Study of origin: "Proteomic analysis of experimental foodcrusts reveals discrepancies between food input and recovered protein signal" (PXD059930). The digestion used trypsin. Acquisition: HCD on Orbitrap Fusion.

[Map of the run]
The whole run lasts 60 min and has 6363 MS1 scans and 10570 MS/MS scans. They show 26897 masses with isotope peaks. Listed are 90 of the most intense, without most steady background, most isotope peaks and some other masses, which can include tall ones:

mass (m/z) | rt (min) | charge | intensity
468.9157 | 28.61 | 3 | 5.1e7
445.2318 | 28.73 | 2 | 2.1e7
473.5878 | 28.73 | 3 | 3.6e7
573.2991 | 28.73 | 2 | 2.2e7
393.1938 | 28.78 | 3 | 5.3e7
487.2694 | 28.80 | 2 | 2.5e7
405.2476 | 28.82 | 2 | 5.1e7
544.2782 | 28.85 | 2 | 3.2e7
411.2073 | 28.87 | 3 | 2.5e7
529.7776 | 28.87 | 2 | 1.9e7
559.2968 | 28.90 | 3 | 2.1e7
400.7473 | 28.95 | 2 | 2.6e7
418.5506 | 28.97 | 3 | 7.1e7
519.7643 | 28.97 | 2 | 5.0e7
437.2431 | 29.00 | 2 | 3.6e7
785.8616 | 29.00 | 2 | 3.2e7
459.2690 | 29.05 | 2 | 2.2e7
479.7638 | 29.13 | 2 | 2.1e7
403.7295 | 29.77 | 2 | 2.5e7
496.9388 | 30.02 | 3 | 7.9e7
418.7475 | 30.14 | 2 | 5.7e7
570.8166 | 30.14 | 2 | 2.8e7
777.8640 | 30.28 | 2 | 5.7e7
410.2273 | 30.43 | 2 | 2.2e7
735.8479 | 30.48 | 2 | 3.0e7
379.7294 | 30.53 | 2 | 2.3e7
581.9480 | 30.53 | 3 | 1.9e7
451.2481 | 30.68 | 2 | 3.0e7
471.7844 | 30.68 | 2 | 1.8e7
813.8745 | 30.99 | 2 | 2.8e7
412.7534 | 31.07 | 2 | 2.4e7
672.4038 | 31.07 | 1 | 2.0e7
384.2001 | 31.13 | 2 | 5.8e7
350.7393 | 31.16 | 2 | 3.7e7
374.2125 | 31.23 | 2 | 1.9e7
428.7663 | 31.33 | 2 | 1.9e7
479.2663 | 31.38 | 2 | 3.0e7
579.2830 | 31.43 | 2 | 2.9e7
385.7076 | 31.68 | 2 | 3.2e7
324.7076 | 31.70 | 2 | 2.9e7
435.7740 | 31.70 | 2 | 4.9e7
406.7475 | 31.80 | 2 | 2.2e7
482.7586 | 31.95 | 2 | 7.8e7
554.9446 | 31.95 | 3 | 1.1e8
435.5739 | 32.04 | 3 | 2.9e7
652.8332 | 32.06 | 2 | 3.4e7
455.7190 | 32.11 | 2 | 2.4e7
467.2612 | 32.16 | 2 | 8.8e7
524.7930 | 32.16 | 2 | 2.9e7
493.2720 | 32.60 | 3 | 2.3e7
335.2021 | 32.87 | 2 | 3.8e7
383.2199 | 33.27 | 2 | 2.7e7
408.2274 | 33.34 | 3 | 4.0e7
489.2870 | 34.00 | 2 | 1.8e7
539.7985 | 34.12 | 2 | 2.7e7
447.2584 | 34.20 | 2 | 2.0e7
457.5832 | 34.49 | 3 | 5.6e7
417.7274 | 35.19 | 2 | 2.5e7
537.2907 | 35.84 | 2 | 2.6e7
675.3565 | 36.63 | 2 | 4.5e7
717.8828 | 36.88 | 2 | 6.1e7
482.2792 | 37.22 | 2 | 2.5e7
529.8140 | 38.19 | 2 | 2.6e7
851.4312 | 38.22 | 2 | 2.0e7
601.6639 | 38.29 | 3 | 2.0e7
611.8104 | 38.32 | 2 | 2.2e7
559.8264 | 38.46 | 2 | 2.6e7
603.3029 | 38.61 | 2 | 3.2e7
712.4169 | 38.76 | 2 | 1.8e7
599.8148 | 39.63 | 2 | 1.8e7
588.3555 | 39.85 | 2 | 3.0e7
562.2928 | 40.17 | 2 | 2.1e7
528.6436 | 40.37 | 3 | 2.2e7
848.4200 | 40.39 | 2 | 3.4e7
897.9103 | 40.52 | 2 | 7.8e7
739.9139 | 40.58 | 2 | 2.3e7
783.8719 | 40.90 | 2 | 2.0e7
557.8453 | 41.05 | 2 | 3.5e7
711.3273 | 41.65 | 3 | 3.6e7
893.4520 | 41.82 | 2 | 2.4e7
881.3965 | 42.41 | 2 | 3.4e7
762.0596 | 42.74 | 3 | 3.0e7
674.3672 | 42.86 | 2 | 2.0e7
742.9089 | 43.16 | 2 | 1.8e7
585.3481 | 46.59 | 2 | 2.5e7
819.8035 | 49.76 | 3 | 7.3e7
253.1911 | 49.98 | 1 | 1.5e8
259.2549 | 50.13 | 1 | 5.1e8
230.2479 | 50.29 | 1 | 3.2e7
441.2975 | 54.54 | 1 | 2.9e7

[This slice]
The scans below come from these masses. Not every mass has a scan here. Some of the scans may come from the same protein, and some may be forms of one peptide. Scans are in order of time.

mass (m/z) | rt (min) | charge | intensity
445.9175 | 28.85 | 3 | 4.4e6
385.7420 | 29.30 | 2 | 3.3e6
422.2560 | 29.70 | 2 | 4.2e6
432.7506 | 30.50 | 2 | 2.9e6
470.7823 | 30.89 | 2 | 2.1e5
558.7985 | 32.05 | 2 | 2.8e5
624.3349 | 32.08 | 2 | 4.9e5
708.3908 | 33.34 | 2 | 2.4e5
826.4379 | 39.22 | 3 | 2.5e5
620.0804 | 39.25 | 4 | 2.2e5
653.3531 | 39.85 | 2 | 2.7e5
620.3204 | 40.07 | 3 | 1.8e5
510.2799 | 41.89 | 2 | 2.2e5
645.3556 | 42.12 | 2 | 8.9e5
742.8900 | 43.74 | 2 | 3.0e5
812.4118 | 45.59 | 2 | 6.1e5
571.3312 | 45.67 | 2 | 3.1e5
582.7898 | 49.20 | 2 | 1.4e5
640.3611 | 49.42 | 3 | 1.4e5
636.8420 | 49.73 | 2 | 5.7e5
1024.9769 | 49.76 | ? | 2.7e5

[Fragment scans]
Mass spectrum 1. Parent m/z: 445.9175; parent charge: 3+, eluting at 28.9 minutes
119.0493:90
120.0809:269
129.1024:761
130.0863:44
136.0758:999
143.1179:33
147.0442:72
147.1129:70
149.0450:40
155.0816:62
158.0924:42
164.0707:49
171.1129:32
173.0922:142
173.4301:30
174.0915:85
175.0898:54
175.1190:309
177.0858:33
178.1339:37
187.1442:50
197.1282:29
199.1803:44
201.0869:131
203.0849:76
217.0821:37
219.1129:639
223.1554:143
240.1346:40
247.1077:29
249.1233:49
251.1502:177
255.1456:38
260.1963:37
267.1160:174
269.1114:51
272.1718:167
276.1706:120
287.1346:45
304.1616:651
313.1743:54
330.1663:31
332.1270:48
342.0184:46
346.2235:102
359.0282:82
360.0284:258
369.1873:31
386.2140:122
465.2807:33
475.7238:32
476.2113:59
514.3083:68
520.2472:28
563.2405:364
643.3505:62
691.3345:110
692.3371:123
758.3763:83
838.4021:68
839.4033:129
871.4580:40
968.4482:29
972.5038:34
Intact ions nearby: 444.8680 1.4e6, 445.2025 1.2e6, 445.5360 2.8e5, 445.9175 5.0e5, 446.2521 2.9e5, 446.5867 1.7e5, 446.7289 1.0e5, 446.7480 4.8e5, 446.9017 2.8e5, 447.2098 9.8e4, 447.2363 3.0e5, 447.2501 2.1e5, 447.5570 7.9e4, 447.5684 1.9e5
What each peak is: 175.1190 (y1 +R) | 272.1718 (y2 +P) | 386.2140 (y3 +N) | 514.3083 (y4 +K) | 643.3505 (y5 +E) | 758.3763 (y6 +D) | 871.4580 (y7 +L) | 972.5038 (y8 +T) | 251.1502 (b2 +HL) | 465.2807 (b4 +LT) | 158.0924 (y1-17) | 255.1456 (y2-17) | 369.1873 (y3-17) | 313.1743 (y5-18^2) | 346.2235 (b3-18) | 223.1554 (a2)
Best candidate: HLLTLDEKNPR
Probability: 99%
Close rivals: n/a

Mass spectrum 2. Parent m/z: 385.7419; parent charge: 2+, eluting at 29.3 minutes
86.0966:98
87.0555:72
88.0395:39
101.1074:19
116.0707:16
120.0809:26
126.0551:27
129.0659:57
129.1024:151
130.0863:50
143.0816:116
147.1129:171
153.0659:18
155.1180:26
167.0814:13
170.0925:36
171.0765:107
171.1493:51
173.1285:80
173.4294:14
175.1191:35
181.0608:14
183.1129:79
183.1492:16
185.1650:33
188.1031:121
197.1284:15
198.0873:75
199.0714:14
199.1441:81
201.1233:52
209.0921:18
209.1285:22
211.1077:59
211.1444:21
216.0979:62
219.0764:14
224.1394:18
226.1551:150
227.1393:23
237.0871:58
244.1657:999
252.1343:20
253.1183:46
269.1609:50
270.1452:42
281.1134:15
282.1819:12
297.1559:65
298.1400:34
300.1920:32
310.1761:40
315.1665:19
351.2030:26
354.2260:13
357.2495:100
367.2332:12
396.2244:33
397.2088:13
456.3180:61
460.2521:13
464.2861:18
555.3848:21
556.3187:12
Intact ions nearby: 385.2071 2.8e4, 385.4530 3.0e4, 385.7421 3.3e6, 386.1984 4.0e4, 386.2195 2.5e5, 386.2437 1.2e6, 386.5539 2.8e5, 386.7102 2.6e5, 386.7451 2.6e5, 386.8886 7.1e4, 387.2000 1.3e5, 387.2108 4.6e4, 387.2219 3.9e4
What each peak is: 147.1129 (y1 +K) | 244.1657 (y2 +P) | 357.2495 (y3 +I) | 456.3180 (y4 +V) | 555.3848 (y5 +V) | 216.0979 (b2 +NT) | 315.1665 (b3 +V) | 129.1024 (y1-18) | 130.0863 (y1-17) | 226.1551 (y2-18) | 227.1393 (y2-17) | 198.0873 (b2-18) | 199.0714 (b2-17) | 297.1559 (b3-18) | 298.1400 (b3-17) | 396.2244 (b4-18) | 397.2088 (b4-17) | 87.0555 (a1) | 188.1031 (a2) | 171.1493 (int VV-28) | 173.1285 (int TV-28) | 183.1129 (int TV-18) | 183.1492 (int IP-28) | 199.1441 (int VV) | 201.1233 (int TV) | 211.1444 (int IP) | 282.1819 (int TVV-18) | 300.1920 (int TVV) | 86.0966 (immonium L/I) | 101.1074 (immonium K)
Best candidate: NTVVIPK
Probability: 99%
Close rivals: n/a

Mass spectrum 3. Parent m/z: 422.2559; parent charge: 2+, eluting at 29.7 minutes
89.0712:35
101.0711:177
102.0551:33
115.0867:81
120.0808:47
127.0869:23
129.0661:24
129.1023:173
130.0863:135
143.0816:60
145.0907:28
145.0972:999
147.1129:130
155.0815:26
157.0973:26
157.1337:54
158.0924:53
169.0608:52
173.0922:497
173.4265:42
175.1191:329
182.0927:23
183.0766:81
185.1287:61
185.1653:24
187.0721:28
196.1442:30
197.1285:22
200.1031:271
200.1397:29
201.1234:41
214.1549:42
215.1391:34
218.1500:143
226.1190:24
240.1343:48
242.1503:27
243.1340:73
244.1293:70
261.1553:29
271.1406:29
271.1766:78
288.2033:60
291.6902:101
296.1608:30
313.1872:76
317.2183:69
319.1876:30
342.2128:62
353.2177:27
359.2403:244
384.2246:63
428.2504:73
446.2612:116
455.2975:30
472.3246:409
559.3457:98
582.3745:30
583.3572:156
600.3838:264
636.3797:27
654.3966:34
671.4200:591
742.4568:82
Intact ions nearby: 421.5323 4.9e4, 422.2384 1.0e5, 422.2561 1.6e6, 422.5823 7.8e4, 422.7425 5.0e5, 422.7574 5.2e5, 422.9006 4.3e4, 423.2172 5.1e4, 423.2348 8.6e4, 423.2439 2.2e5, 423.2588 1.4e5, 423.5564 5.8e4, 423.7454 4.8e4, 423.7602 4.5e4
What each peak is: 175.1191 (y1 +R) | 288.2033 (y2 +L) | 359.2403 (y3 +A) | 472.3246 (y4 +I) | 600.3838 (y5 +Q) | 671.4200 (y6 +A) | 742.4568 (y7 +A) | 173.0922 (b2 +TA) | 244.1293 (b3 +A) | 158.0924 (y1-17) | 271.1766 (y2-17) | 342.2128 (y3-17) | 455.2975 (y4-17) | 583.3572 (y5-17) | 654.3966 (y6-17) | 155.0815 (b2-18) | 226.1190 (b3-18) | 145.0972 (a2) | 115.0867 (int AA-28) | 143.0816 (int AA) | 157.1337 (int IA-28) | 185.1287 (int IA) | 200.1031 (int AQ) | 214.1549 (int QI-28) | 242.1503 (int QI) | 271.1406 (int AAQ) | 313.1872 (int AQI) | 384.2246 (int AAQI) | 101.0711 (immonium Q)
Best candidate: TAAQIALR
Probability: 99%
Close rivals: n/a

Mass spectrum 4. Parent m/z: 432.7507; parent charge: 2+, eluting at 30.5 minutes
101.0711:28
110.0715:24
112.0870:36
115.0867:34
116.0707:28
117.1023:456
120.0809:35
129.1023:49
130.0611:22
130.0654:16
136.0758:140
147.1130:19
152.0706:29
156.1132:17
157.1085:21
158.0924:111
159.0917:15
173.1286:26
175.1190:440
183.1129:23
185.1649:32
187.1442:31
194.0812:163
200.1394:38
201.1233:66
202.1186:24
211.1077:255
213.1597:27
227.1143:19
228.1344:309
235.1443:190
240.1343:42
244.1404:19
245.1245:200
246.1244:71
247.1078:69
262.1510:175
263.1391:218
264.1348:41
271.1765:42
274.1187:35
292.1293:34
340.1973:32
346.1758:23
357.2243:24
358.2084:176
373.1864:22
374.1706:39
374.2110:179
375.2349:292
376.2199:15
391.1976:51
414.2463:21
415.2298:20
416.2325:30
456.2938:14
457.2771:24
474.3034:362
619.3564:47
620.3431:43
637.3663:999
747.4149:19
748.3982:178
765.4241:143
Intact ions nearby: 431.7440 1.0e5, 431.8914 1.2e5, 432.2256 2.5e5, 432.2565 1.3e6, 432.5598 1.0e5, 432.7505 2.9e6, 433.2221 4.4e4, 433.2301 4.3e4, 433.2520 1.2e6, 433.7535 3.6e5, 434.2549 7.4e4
What each peak is: 175.1190 (y1 +R) | 262.1510 (y2 +S) | 375.2349 (y3 +L) | 474.3034 (y4 +V) | 637.3663 (y5 +Y) | 765.4241 (y6 +Q) | 228.1344 (b2 +VQ) | 391.1976 (b3 +Y) | 157.1085 (y1-18) | 158.0924 (y1-17) | 244.1404 (y2-18) | 245.1245 (y2-17) | 357.2243 (y3-18) | 358.2084 (y3-17) | 456.2938 (y4-18) | 457.2771 (y4-17) | 619.3564 (y5-18) | 620.3431 (y5-17) | 747.4149 (y6-18) | 748.3982 (y6-17) | 374.2110 (y6-18^2) | 211.1077 (b2-17) | 373.1864 (b3-18) | 374.1706 (b3-17) | 200.1394 (a2) | 173.1286 (int LS-28) | 183.1129 (int LS-18) | 185.1649 (int VL-28) | 201.1233 (int LS) | 213.1597 (int VL) | 235.1443 (int YV-28) | 263.1391 (int YV) | 264.1348 (int QY-28) | 292.1293 (int QY) | 376.2199 (int YVL) | 101.0711 (immonium Q) | 112.0870 (immonium R-17) | 136.0758 (immonium Y)
Best candidate: VQYVLSR
Probability: 99%
Close rivals: n/a

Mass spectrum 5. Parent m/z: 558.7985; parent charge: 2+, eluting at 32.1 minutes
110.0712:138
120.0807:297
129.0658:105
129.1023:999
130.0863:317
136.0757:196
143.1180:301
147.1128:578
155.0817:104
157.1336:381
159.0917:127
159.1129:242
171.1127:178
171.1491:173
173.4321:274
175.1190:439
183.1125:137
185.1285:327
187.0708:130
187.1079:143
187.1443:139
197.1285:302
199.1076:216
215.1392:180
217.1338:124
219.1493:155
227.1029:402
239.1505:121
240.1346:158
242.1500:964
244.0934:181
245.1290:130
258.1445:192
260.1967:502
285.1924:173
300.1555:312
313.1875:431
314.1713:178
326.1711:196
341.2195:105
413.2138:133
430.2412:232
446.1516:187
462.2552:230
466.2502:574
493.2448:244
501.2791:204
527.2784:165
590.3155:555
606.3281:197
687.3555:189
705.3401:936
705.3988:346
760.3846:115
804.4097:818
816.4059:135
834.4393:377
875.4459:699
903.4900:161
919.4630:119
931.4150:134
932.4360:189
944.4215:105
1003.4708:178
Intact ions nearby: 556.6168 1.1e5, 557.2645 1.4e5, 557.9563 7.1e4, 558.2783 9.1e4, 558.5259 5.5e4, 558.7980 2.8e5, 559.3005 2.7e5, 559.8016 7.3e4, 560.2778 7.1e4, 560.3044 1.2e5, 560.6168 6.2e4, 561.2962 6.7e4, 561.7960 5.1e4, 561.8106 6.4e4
What each peak is: 147.1128 (y1 +K) | 260.1967 (y2 +L) | 462.2552 (y4 +SD) | 590.3155 (y6 +GA) | 705.3401 (y7 +D) | 804.4097 (y8 +V) | 875.4459 (y9 +A) | 129.0658 (b2 +AG) | 242.1500 (b3 +L) | 313.1875 (b4 +A) | 527.2784 (b6 +VD) | 129.1023 (y1-18) | 130.0863 (y1-17) | 285.1924 (a4) | 244.0934 (int DGA) | 341.2195 (int GLAV)
Best candidate: AGLAVDGASDLK
Probability: 99%
Close rivals: n/a

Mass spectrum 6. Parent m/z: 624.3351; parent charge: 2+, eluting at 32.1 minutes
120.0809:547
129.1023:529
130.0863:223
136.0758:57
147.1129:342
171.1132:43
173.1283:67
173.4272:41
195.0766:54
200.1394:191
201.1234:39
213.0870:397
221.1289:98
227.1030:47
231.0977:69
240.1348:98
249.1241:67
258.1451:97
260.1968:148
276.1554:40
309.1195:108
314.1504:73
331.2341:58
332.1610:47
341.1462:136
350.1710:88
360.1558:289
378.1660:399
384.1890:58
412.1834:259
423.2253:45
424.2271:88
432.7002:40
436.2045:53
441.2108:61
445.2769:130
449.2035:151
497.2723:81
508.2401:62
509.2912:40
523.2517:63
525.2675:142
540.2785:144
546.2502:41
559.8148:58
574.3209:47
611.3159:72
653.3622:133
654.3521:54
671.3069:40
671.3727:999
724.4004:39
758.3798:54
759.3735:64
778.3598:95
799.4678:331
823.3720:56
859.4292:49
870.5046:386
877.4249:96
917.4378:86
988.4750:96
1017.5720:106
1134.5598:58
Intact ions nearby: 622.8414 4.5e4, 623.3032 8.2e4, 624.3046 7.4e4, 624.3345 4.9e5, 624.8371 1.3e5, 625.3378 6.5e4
What each peak is: 147.1129 (y1 +K) | 260.1968 (y2 +L) | 331.2341 (y3 +A) | 445.2769 (y4 +N) | 574.3209 (y5 +E) | 671.3727 (y6 +P) | 799.4678 (y7 +K) | 870.5046 (y8 +A) | 1017.5720 (y9 +F) | 509.2912 (y9^2) | 559.8148 (y10^2 +T) | 231.0977 (b2 +(ac)-ST) | 378.1660 (b3 +F) | 449.2035 (b4 +A) | 917.4378 (b8) | 988.4750 (b9 +A) | 129.1023 (y1-18) | 130.0863 (y1-17) | 653.3622 (y6-18) | 654.3521 (y6-17) | 213.0870 (b2-18) | 360.1558 (b3-18) | 350.1710 (a3) | 200.1394 (int AK) | 221.1289 (int TF-28) | 227.1030 (int PE) | 249.1241 (int TF) | 341.1462 (int PEN) | 412.1834 (int PENA) | 525.2675 (int PENAL) | 120.0809 (immonium F)
Best candidate: (ac)-STFAKPENALK
Probability: 99%
Close rivals: n/a

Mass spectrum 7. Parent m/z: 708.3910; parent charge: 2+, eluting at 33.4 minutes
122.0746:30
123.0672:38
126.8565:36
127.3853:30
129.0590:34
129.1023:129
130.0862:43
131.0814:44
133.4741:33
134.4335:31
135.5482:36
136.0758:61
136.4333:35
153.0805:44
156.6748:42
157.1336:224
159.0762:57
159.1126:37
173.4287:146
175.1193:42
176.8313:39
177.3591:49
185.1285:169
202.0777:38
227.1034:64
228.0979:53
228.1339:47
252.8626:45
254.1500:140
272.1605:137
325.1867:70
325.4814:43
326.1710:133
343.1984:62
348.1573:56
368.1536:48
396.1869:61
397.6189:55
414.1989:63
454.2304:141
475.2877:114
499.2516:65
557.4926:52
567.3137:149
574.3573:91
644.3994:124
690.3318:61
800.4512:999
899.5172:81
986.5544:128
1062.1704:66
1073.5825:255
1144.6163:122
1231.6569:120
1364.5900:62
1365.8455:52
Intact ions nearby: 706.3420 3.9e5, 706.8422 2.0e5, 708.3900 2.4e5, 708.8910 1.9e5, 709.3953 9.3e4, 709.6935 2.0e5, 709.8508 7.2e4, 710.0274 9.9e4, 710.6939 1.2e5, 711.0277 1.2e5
What each peak is: 475.2877 (y4) | 574.3573 (y5 +V) | 800.4512 (y7 +PE) | 899.5172 (y8 +V) | 986.5544 (y9 +S) | 1073.5825 (y10 +S) | 1144.6163 (y11 +A) | 1231.6569 (y12 +S) | 185.1285 (b2 +LA) | 272.1605 (b3 +S) | 343.1984 (b4 +A) | 129.1023 (y1-18) | 130.0862 (y1-17) | 254.1500 (b3-18) | 325.1867 (b4-18) | 499.2516 (b6-18) | 157.1336 (a2) | 131.0814 (int AS-28) | 159.0762 (int AS) | 227.1034 (int PE) | 228.1339 (int VQ) | 326.1710 (int VPE) | 454.2304 (int PEVQ) | 567.3137 (int PEVQL)
Best candidate: LASASSVPEVQLSK
Probability: 99%
Close rivals: n/a

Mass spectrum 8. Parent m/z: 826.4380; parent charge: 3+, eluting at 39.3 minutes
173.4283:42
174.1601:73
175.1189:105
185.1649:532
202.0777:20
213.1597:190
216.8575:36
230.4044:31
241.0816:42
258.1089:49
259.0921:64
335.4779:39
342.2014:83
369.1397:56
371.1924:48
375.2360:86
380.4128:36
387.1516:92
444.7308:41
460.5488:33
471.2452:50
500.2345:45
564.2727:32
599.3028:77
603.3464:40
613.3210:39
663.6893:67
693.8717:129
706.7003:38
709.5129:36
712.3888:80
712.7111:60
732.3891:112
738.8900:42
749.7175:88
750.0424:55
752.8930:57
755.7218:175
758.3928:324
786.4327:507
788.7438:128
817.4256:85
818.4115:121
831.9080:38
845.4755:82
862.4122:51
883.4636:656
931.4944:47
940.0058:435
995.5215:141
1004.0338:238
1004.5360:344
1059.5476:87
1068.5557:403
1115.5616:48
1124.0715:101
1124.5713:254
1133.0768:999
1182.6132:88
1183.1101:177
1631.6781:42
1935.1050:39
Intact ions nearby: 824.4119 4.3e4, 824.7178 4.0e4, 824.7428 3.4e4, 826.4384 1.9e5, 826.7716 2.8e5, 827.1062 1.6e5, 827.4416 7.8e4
What each peak is: 175.1189 (y1 +R) | 375.2360 (y3 +LS) | 603.3464 (y5 +VE) | 732.3891 (y6 +E) | 845.4755 (y7 +L) | 693.8717 (y11^2) | 758.3928 (y12^2 +E) | 883.4636 (y14^2 +LH) | 940.0058 (y15^2 +L) | 1004.0338 (y16^2 +Q) | 1068.5557 (y17^2 +E) | 712.7111 (y17^3) | 1133.0768 (y18^2 +E) | 755.7218 (y18^3) | 1182.6132 (y19^2 +V) | 788.7438 (y19^3) | 213.1597 (b2 +LV) | 342.2014 (b3 +E) | 471.2452 (b4 +E) | 599.3028 (b5 +Q) | 712.3888 (b6 +L) | 752.8930 (b12^2) | 818.4115 (y13-17^2) | 931.4944 (y15-17^2) | 995.5215 (y16-17^2) | 1059.5476 (y17-18^2) | 1124.0715 (y18-18^2) | 1124.5713 (y18-17^2) | 185.1649 (a2) | 241.0816 (int EE-18) | 258.1089 (int EQ) | 259.0921 (int EE) | 369.1397 (int EEQ-18) | 371.1924 (int EQL) | 387.1516 (int EEQ) | 500.2345 (int EEQL) | 1004.5360 (y16^2 M+1) | 1183.1101 (y19^2 M+1)
Best candidate: LVEEQLLHEREQQLEVELSR
Probability: 99%
Close rivals: n/a

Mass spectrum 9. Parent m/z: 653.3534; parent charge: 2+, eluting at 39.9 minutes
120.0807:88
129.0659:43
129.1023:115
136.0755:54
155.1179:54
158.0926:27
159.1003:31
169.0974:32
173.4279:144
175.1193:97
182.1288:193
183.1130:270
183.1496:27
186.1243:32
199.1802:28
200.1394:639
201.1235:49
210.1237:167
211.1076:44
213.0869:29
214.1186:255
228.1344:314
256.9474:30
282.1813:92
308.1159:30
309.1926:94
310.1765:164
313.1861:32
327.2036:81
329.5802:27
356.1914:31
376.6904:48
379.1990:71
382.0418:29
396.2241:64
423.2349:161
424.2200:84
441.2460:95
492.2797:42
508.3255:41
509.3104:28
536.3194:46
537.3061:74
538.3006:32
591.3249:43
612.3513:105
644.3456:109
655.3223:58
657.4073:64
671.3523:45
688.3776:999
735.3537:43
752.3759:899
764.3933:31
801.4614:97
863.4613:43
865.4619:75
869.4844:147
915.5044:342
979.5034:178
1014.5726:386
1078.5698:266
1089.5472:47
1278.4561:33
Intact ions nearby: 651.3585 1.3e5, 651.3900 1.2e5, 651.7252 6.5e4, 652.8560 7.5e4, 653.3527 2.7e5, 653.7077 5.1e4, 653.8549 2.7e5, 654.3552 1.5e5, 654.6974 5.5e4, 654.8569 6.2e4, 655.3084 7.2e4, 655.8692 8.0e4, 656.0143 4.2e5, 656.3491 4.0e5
What each peak is: 175.1193 (y1 +R) | 655.3223 (y5) | 752.3759 (y6 +P) | 376.6904 (y6^2) | 865.4619 (y7 +I) | 979.5034 (y8 +N) | 1078.5698 (y9 +V) | 228.1344 (b2 +QV) | 327.2036 (b3 +V) | 441.2460 (b4 +N) | 158.0926 (y1-17) | 591.3249 (y5-64) | 688.3776 (y6-64) | 735.3537 (y6-17) | 801.4614 (y7-64) | 915.5044 (y8-64) | 1014.5726 (y9-64) | 210.1237 (b2-18) | 211.1076 (b2-17) | 309.1926 (b3-18) | 310.1765 (b3-17) | 423.2349 (b4-18) | 424.2200 (b4-17) | 536.3194 (b5-18) | 537.3061 (b5-17) | 200.1394 (a2) | 644.3456 (precursor-18^2) | 186.1243 (int VN-28) | 214.1186 (int VN) | 313.1861 (int VVN) | 120.0807 (immonium F)
Best candidate: QVVNIPSFM(ox)VR
Probability: 99%
Close rivals: n/a

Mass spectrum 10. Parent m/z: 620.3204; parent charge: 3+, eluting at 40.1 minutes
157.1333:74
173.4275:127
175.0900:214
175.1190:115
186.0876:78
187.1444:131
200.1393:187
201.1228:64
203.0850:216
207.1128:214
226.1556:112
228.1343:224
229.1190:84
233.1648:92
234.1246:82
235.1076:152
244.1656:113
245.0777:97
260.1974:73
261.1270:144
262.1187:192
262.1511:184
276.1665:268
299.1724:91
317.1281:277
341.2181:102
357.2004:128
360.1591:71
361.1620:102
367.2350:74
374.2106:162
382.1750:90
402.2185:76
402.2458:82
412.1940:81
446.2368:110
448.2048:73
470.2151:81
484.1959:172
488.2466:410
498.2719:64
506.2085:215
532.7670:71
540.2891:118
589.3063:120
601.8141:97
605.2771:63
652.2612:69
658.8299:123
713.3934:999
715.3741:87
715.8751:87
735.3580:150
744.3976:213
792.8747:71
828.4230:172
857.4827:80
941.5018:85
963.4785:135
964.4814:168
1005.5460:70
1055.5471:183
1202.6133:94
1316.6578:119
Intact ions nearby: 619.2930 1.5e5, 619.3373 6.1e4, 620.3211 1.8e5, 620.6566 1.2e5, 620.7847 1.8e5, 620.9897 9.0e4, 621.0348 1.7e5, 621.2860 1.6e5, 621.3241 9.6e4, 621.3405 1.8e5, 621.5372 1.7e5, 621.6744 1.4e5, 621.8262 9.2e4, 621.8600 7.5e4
What each peak is: 175.1190 (y1 +R) | 262.1511 (y2 +S) | 488.2466 (y4 +PE) | 713.3934 (y6 +PK) | 357.2004 (y6^2) | 828.4230 (y7 +D) | 941.5018 (y8 +L) | 1055.5471 (y9 +N) | 1202.6133 (y10 +F) | 601.8141 (y10^2) | 1316.6578 (y11 +N) | 658.8299 (y11^2) | 715.3741 (y12^2 +I) | 203.0850 (b2 +MA) | 317.1281 (b3 +N) | 175.0900 (a2) | 299.1724 (int ANL) | 341.2181 (int NLI) | 715.8751 (y12^2 M+1)
Best candidate: MANLINFNLDPKPESR
Probability: 99%
Close rivals: n/a

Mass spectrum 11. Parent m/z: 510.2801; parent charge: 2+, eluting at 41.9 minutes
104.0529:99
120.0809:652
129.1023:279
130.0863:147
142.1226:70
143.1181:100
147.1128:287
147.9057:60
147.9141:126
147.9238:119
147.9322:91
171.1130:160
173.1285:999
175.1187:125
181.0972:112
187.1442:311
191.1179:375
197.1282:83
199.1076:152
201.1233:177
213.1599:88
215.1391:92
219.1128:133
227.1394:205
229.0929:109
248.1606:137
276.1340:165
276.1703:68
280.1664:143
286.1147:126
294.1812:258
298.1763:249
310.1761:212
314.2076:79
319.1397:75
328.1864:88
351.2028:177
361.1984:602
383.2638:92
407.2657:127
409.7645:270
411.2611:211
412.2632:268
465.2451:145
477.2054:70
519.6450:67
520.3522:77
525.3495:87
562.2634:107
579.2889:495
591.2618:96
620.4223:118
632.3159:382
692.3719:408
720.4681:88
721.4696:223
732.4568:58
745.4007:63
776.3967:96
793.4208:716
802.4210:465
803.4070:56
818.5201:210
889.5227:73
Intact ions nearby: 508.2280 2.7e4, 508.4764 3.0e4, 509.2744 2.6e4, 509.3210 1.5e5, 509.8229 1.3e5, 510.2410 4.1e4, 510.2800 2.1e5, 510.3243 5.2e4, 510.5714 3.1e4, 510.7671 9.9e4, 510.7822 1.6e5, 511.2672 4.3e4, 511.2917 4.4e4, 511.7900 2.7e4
What each peak is: 147.1128 (y1 +K) | 294.1812 (y2 +F) | 351.2028 (y3 +G) | 465.2451 (y4 +N) | 579.2889 (y5 +N) | 692.3719 (y6 +L) | 793.4208 (y7 +T) | 227.1394 (b2 +(ac)-AI) | 328.1864 (b3 +T) | 129.1023 (y1-18) | 130.0863 (y1-17) | 276.1703 (y2-18) | 562.2634 (y5-17) | 776.3967 (y7-17) | 310.1761 (b3-18) | 286.1147 (int NNG) | 319.1397 (int NGF) | 120.0809 (immonium F)
Best candidate: (ac)-AITLNNGFK
Probability: 99%
Close rivals: n/a

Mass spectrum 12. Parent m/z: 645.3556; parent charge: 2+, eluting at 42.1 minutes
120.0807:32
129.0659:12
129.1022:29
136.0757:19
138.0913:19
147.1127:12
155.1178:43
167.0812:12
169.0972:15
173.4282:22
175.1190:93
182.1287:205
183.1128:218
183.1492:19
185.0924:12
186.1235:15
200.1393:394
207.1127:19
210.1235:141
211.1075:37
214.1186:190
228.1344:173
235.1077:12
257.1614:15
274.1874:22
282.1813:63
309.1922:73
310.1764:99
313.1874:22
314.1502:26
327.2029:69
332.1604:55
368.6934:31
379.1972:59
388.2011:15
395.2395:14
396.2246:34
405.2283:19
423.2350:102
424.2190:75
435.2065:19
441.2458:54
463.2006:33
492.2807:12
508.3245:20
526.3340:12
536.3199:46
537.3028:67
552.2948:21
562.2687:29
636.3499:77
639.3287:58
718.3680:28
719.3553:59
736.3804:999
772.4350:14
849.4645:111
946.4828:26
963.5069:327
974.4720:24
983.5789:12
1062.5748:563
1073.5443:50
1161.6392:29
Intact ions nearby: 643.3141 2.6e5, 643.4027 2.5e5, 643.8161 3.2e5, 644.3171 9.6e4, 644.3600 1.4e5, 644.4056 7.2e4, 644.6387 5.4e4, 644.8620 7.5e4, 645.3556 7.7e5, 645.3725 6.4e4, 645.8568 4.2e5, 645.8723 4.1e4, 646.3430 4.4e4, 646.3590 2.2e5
Relative to scan 9, this peptide measures about 16.00 Da lighter. Recurring here: that scan's b2, b3, b4 and y1. Moved by the same mass, divided by the ion's charge: scan 9's y5 to 639.3287, y6 to 736.3804, y6^2 to 368.6934, y7 to 849.4645, y8 to 963.5069.
What each peak is: 175.1190 (y1 +R) | 274.1874 (y2 +V) | 405.2283 (y3 +M) | 552.2948 (y4 +F) | 639.3287 (y5 +S) | 736.3804 (y6 +P) | 368.6934 (y6^2) | 849.4645 (y7 +I) | 963.5069 (y8 +N) | 1062.5748 (y9 +V) | 1161.6392 (y10 +V) | 228.1344 (b2 +QV) | 327.2029 (b3 +V) | 441.2458 (b4 +N) | 257.1614 (y2-17) | 388.2011 (y3-17) | 718.3680 (y6-18) | 719.3553 (y6-17) | 946.4828 (y8-17) | 210.1235 (b2-18) | 211.1075 (b2-17) | 309.1922 (b3-18) | 310.1764 (b3-17) | 423.2350 (b4-18) | 424.2190 (b4-17) | 536.3199 (b5-18) | 537.3028 (b5-17) | 200.1393 (a2) | 636.3499 (precursor-18^2) | 167.0812 (int PS-18) | 185.0924 (int PS) | 186.1235 (int VN-28) | 207.1127 (int SF-28) | 214.1186 (int VN) | 235.1077 (int SF) | 313.1874 (int VVN) | 314.1502 (int PSF-18) | 332.1604 (int PSF) | 463.2006 (int PSFM) | 562.2687 (int PSFMV) | 120.0807 (immonium F)
Best candidate: QVVNIPSFMVR
Probability: 99%
Close rivals: n/a

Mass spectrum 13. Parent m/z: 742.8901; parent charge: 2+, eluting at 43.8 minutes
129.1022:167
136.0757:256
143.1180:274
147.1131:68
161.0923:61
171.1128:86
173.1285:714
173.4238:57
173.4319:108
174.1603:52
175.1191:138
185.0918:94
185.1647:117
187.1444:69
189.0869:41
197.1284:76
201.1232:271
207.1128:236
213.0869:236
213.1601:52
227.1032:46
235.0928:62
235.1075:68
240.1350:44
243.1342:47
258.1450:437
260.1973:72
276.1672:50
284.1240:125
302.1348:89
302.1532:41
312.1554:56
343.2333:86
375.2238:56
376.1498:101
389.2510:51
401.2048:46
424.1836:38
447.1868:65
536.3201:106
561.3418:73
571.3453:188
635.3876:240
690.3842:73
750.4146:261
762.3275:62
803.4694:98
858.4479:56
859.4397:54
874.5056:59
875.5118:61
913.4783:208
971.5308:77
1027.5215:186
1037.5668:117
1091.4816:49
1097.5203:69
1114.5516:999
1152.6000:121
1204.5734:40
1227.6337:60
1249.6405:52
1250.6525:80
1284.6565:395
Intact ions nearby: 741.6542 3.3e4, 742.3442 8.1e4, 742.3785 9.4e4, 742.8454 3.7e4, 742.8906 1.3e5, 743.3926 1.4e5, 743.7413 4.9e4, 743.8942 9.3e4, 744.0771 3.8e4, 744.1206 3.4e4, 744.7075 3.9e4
What each peak is: 175.1191 (y1 +R) | 276.1672 (y2 +T) | 389.2510 (y3 +L) | 536.3201 (y4 +F) | 635.3876 (y5 +V) | 750.4146 (y6 +D) | 913.4783 (y7 +Y) | 1027.5215 (y8 +N) | 1114.5516 (y9 +S) | 1227.6337 (y10 +I) | 1284.6565 (y11 +G) | 201.1232 (b2 +SI) | 258.1450 (b3 +G) | 1097.5203 (y9-17) | 240.1350 (b3-18) | 173.1285 (a2) | 143.1180 (int IG-28) | 171.1128 (int IG) | 136.0757 (immonium Y)
Best candidate: SIGISNYDVFLTR
Probability: 65%
Close rivals: SIGLSNYDVFLTR, probability 30%
The sequence fits with Ile and with Leu.

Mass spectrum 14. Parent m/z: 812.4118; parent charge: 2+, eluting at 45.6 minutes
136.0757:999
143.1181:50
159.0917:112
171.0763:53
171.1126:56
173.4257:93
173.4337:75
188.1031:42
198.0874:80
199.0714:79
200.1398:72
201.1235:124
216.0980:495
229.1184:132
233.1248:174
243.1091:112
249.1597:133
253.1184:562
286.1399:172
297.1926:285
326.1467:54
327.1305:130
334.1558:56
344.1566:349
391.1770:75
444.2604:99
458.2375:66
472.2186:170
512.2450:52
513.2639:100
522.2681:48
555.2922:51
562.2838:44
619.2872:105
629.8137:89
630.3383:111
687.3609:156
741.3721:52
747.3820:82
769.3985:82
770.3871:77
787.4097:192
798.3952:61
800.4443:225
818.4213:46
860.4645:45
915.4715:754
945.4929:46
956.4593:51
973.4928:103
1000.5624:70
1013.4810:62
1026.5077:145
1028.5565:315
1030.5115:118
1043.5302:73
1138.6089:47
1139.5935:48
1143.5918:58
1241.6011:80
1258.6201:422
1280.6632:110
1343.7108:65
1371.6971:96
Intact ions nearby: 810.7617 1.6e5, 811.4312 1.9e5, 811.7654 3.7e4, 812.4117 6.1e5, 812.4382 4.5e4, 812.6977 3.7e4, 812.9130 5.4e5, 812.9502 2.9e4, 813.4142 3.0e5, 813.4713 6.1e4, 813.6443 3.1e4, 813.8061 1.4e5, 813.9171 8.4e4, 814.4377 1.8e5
What each peak is: 253.1184 (y2 +YA) | 1280.6632 (y11) | 216.0980 (b2 +TN) | 344.1566 (b3 +Q) | 512.2450 (b5 +PA) | 787.4097 (b7 +KF) | 973.4928 (b8 +W) | 1030.5115 (b9 +G) | 1143.5918 (b10 +I) | 1258.6201 (b11 +D) | 629.8137 (b11^2) | 1371.6971 (b12 +L) | 198.0874 (b2-18) | 199.0714 (b2-17) | 326.1467 (b3-18) | 327.1305 (b3-17) | 769.3985 (b7-18) | 770.3871 (b7-17) | 956.4593 (b8-17) | 1013.4810 (b9-17) | 1241.6011 (b11-17) | 188.1031 (a2) | 945.4929 (a8) | 1343.7108 (a12) | 143.1181 (int GI-28) | 171.1126 (int GI) | 200.1398 (int AK) | 201.1235 (int ID-28) | 229.1184 (int ID) | 243.1091 (int NQ) | 286.1399 (int GID) | 297.1926 (int PAK) | 334.1558 (int FW) | 391.1770 (int FWG) | 444.2604 (int PAKF) | 472.2186 (int WGID) | 630.3383 (int PAKFW) | 687.3609 (int PAKFWG) | 136.0757 (immonium Y) | 159.0917 (immonium W)
Best candidate: TNQPAKFWGIDLYA
Probability: 99%
Close rivals: n/a

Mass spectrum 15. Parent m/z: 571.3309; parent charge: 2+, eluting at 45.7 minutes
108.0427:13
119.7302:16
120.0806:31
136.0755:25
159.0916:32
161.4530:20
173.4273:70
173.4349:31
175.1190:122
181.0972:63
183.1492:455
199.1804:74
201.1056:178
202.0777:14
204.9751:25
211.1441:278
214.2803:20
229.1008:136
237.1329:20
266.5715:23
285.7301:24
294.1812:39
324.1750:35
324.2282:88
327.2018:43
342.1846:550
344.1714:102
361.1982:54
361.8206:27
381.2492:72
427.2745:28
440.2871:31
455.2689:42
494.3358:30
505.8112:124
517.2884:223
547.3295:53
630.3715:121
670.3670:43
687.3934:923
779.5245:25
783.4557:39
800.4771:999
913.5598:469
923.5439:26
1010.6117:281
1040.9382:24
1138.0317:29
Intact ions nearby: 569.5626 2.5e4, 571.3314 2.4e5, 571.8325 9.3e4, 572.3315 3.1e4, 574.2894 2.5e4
What each peak is: 175.1190 (y1 +R) | 361.1982 (y2 +W) | 517.2884 (y4 +GV) | 630.3715 (y5 +L) | 687.3934 (y6 +G) | 800.4771 (y7 +I) | 913.5598 (y8 +I) | 1010.6117 (y9 +P) | 505.8112 (y9^2) | 229.1008 (b2 +MP) | 342.1846 (b3 +I) | 455.2689 (b4 +I) | 344.1714 (y2-17) | 670.3670 (y6-17) | 783.4557 (y7-17) | 324.1750 (b3-18) | 201.1056 (a2) | 427.2745 (a4) | 183.1492 (int PI-28) | 211.1441 (int PI) | 324.2282 (int PII) | 327.2018 (int GLGV) | 381.2492 (int PIIG) | 494.3358 (int PIIGL) | 159.0916 (immonium W)
Best candidate: MPIIGLGVWR
Probability: 99%
Close rivals: n/a

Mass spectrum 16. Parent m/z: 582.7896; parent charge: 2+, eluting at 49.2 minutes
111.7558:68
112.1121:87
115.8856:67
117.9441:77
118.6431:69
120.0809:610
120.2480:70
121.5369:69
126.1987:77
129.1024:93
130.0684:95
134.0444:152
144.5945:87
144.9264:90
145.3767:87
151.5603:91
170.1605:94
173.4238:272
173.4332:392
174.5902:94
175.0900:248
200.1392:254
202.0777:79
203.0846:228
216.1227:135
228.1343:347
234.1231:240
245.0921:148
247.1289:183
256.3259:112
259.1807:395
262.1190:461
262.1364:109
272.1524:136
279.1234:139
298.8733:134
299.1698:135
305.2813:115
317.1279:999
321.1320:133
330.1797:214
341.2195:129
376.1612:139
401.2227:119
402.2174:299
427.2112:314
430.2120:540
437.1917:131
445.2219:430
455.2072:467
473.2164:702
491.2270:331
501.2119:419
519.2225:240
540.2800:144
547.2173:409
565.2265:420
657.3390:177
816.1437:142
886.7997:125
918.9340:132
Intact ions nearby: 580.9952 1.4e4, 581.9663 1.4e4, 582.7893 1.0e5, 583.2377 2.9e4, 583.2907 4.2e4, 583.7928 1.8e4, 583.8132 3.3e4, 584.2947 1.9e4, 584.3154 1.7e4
Compared with scan 10, the neutral mass is about 694.37 Da lighter. Recurring here: scan 10's b2 and b3. Shifted by that mass: scan 10's y7 to 134.0444 (y1 here), y8 to 247.1289 (y2 here).
What each peak is: 134.0444 (y1 +D) | 247.1289 (y2 +L) | 203.0846 (b2 +MA) | 317.1279 (b3 +N) | 430.2120 (b4 +L) | 657.3390 (b6 +IN) | 175.0900 (a2) | 402.2174 (a4) | 299.1698 (int ANL) | 341.2195 (int NLI) | 376.1612 (int NFN) | 120.0809 (immonium F)
Best candidate: MANLINFNLD
Probability: 99%
Close rivals: n/a

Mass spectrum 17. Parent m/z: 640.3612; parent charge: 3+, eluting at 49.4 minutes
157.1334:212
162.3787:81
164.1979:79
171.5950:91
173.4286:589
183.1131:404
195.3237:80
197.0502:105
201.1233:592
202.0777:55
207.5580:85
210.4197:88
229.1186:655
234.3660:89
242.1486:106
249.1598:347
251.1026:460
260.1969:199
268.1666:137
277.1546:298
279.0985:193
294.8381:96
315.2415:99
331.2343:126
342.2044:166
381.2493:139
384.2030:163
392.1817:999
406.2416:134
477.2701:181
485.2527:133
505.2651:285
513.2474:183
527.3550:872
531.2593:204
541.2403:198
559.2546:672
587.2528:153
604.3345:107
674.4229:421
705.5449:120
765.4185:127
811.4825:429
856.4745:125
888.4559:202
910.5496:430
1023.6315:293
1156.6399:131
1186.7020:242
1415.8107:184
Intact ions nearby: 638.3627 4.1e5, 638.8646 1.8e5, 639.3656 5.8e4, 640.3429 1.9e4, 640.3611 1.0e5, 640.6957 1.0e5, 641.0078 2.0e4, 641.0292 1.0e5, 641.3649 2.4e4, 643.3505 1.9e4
What each peak is: 260.1969 (y2 +IK) | 331.2343 (y3 +A) | 527.3550 (y5 +PV) | 674.4229 (y6 +F) | 811.4825 (y7 +H) | 406.2416 (y7^2) | 910.5496 (y8 +V) | 1023.6315 (y9 +L) | 1186.7020 (y10 +Y) | 229.1186 (b2 +LD) | 392.1817 (b3 +Y) | 505.2651 (b4 +L) | 201.1233 (a2) | 477.2701 (a4) | 249.1598 (int YL-28) | 251.1026 (int DY-28) | 268.1666 (int PVA) | 277.1546 (int YL) | 279.0985 (int DY) | 342.2044 (int LDL) | 381.2493 (int PVAI) | 384.2030 (int VHF)
Best candidate: LDYLDLYLVHFPVAIK
Probability: 99%
Close rivals: n/a

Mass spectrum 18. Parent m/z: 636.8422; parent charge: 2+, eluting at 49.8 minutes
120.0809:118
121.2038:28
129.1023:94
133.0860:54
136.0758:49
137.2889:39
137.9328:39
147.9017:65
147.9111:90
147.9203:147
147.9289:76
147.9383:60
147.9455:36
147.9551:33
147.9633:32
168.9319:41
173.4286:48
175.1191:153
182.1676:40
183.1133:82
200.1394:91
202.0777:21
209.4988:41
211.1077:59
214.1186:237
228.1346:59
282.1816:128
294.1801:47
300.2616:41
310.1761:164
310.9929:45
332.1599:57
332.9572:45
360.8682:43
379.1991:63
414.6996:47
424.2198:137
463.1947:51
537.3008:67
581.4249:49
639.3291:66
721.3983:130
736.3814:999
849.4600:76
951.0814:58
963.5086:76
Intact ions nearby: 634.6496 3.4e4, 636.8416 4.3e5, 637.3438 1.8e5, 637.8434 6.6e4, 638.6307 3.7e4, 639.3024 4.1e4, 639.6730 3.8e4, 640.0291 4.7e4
Against scan 12, this peptide measures about 17.03 Da lighter. The peaks in common include that scan's y1, y5, y6, y7 and y8. Moved by the same mass: that scan's b2 to 211.1077, b3 to 310.1761, b4 to 424.2198.
What each peak is: 175.1191 (y1 +R) | 639.3291 (y5) | 736.3814 (y6 +P) | 849.4600 (y7 +I) | 963.5086 (y8 +N) | 211.1077 (b2 +(pyro)-QV) | 310.1761 (b3 +V) | 424.2198 (b4 +N) | 537.3008 (b5 +I) | 183.1133 (a2) | 282.1816 (a3) | 200.1394 (int NI-28) | 214.1186 (int VN) | 228.1346 (int NI) | 332.1599 (int PSF) | 120.0809 (immonium F)
Best candidate: (pyro)-QVVNIPSFMVR
Probability: 99%
Close rivals: n/a

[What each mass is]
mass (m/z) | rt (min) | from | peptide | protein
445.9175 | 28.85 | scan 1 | HLLTLDEKNPR | Uncharacterized protein (A0A0J8B936)
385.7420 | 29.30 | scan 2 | NTVVIPK | NADP-dependent oxidoreductase domain-containing protein (A0A0J8B2F5)
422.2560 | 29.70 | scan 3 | TAAQIALR | NADP-dependent oxidoreductase domain-containing protein (A0A0J8B2F5)
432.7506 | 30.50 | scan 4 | VQYVLSR | Uncharacterized protein (A0A0J8B936)
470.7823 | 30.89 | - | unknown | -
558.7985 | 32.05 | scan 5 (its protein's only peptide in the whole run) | AGLAVDGASDLK | Phosphotransferase (A0A0J8BCI6) (rests on one peptide)
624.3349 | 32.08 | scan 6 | (ac)-STFAKPENALK | Eukaryotic translation initiation factor 3 subunit A (A0A0J8CLA4)
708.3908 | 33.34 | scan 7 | LASASSVPEVQLSK | Eukaryotic translation initiation factor 3 subunit A (A0A0J8CLA4)
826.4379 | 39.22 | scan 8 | LVEEQLLHEREQQLEVELSR | Eukaryotic translation initiation factor 3 subunit A (A0A0J8CLA4)
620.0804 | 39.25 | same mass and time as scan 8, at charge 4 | LVEEQLLHEREQQLEVELSR | Eukaryotic translation initiation factor 3 subunit A (A0A0J8CLA4)
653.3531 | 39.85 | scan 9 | QVVNIPSFM(ox)VR | Uncharacterized protein (A0A0J8B936)
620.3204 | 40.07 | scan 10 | MANLINFNLDPKPESR | Eukaryotic translation initiation factor 3 subunit A (A0A0J8CLA4)
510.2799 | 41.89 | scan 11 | (ac)-AITLNNGFK | NADP-dependent oxidoreductase domain-containing protein (A0A0J8B2F5)
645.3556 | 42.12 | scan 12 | QVVNIPSFMVR | Uncharacterized protein (A0A0J8B936)
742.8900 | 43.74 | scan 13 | SIGISNYDVFLTR (I or L uncertain) | NADP-dependent oxidoreductase domain-containing protein (A0A0J8B2F5)
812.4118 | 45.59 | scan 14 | TNQPAKFWGIDLYA | NADP-dependent oxidoreductase domain-containing protein (A0A0J8B2F5)
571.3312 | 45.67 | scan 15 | MPIIGLGVWR | NADP-dependent oxidoreductase domain-containing protein (A0A0J8B2F5)
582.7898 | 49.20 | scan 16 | MANLINFNLD | Eukaryotic translation initiation factor 3 subunit A (A0A0J8CLA4)
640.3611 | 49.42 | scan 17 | LDYLDLYLVHFPVAIK | NADP-dependent oxidoreductase domain-containing protein (A0A0J8B2F5)
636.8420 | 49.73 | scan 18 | (pyro)-QVVNIPSFMVR | Uncharacterized protein (A0A0J8B936)
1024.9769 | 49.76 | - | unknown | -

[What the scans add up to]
- Scans 1, 4, 9, 12 and 18: 3 peptides of Uncharacterized protein (BVRB_5g126750, A0A0J8B936). These scans cover residues 47-53, 60-70 and 141-151 of its 197 residues.
- Scans 2, 3, 11, 13, 14, 15 and 17: 7 peptides of NADP-dependent oxidoreductase domain-containing protein (BVRB_011630, A0A0J8B2F5). These scans cover residues 2-20, 98-113, 156-168, 242-249, 255-261 and 296-309 of its 309 residues.
- Scans 6, 7, 8, 10 and 16: 5 peptides of Eukaryotic translation initiation factor 3 subunit A (BVRB_4g076280, A0A0J8CLA4). These scans cover residues 2-12, 354-369, 428-441 and 708-727 of its 976 residues.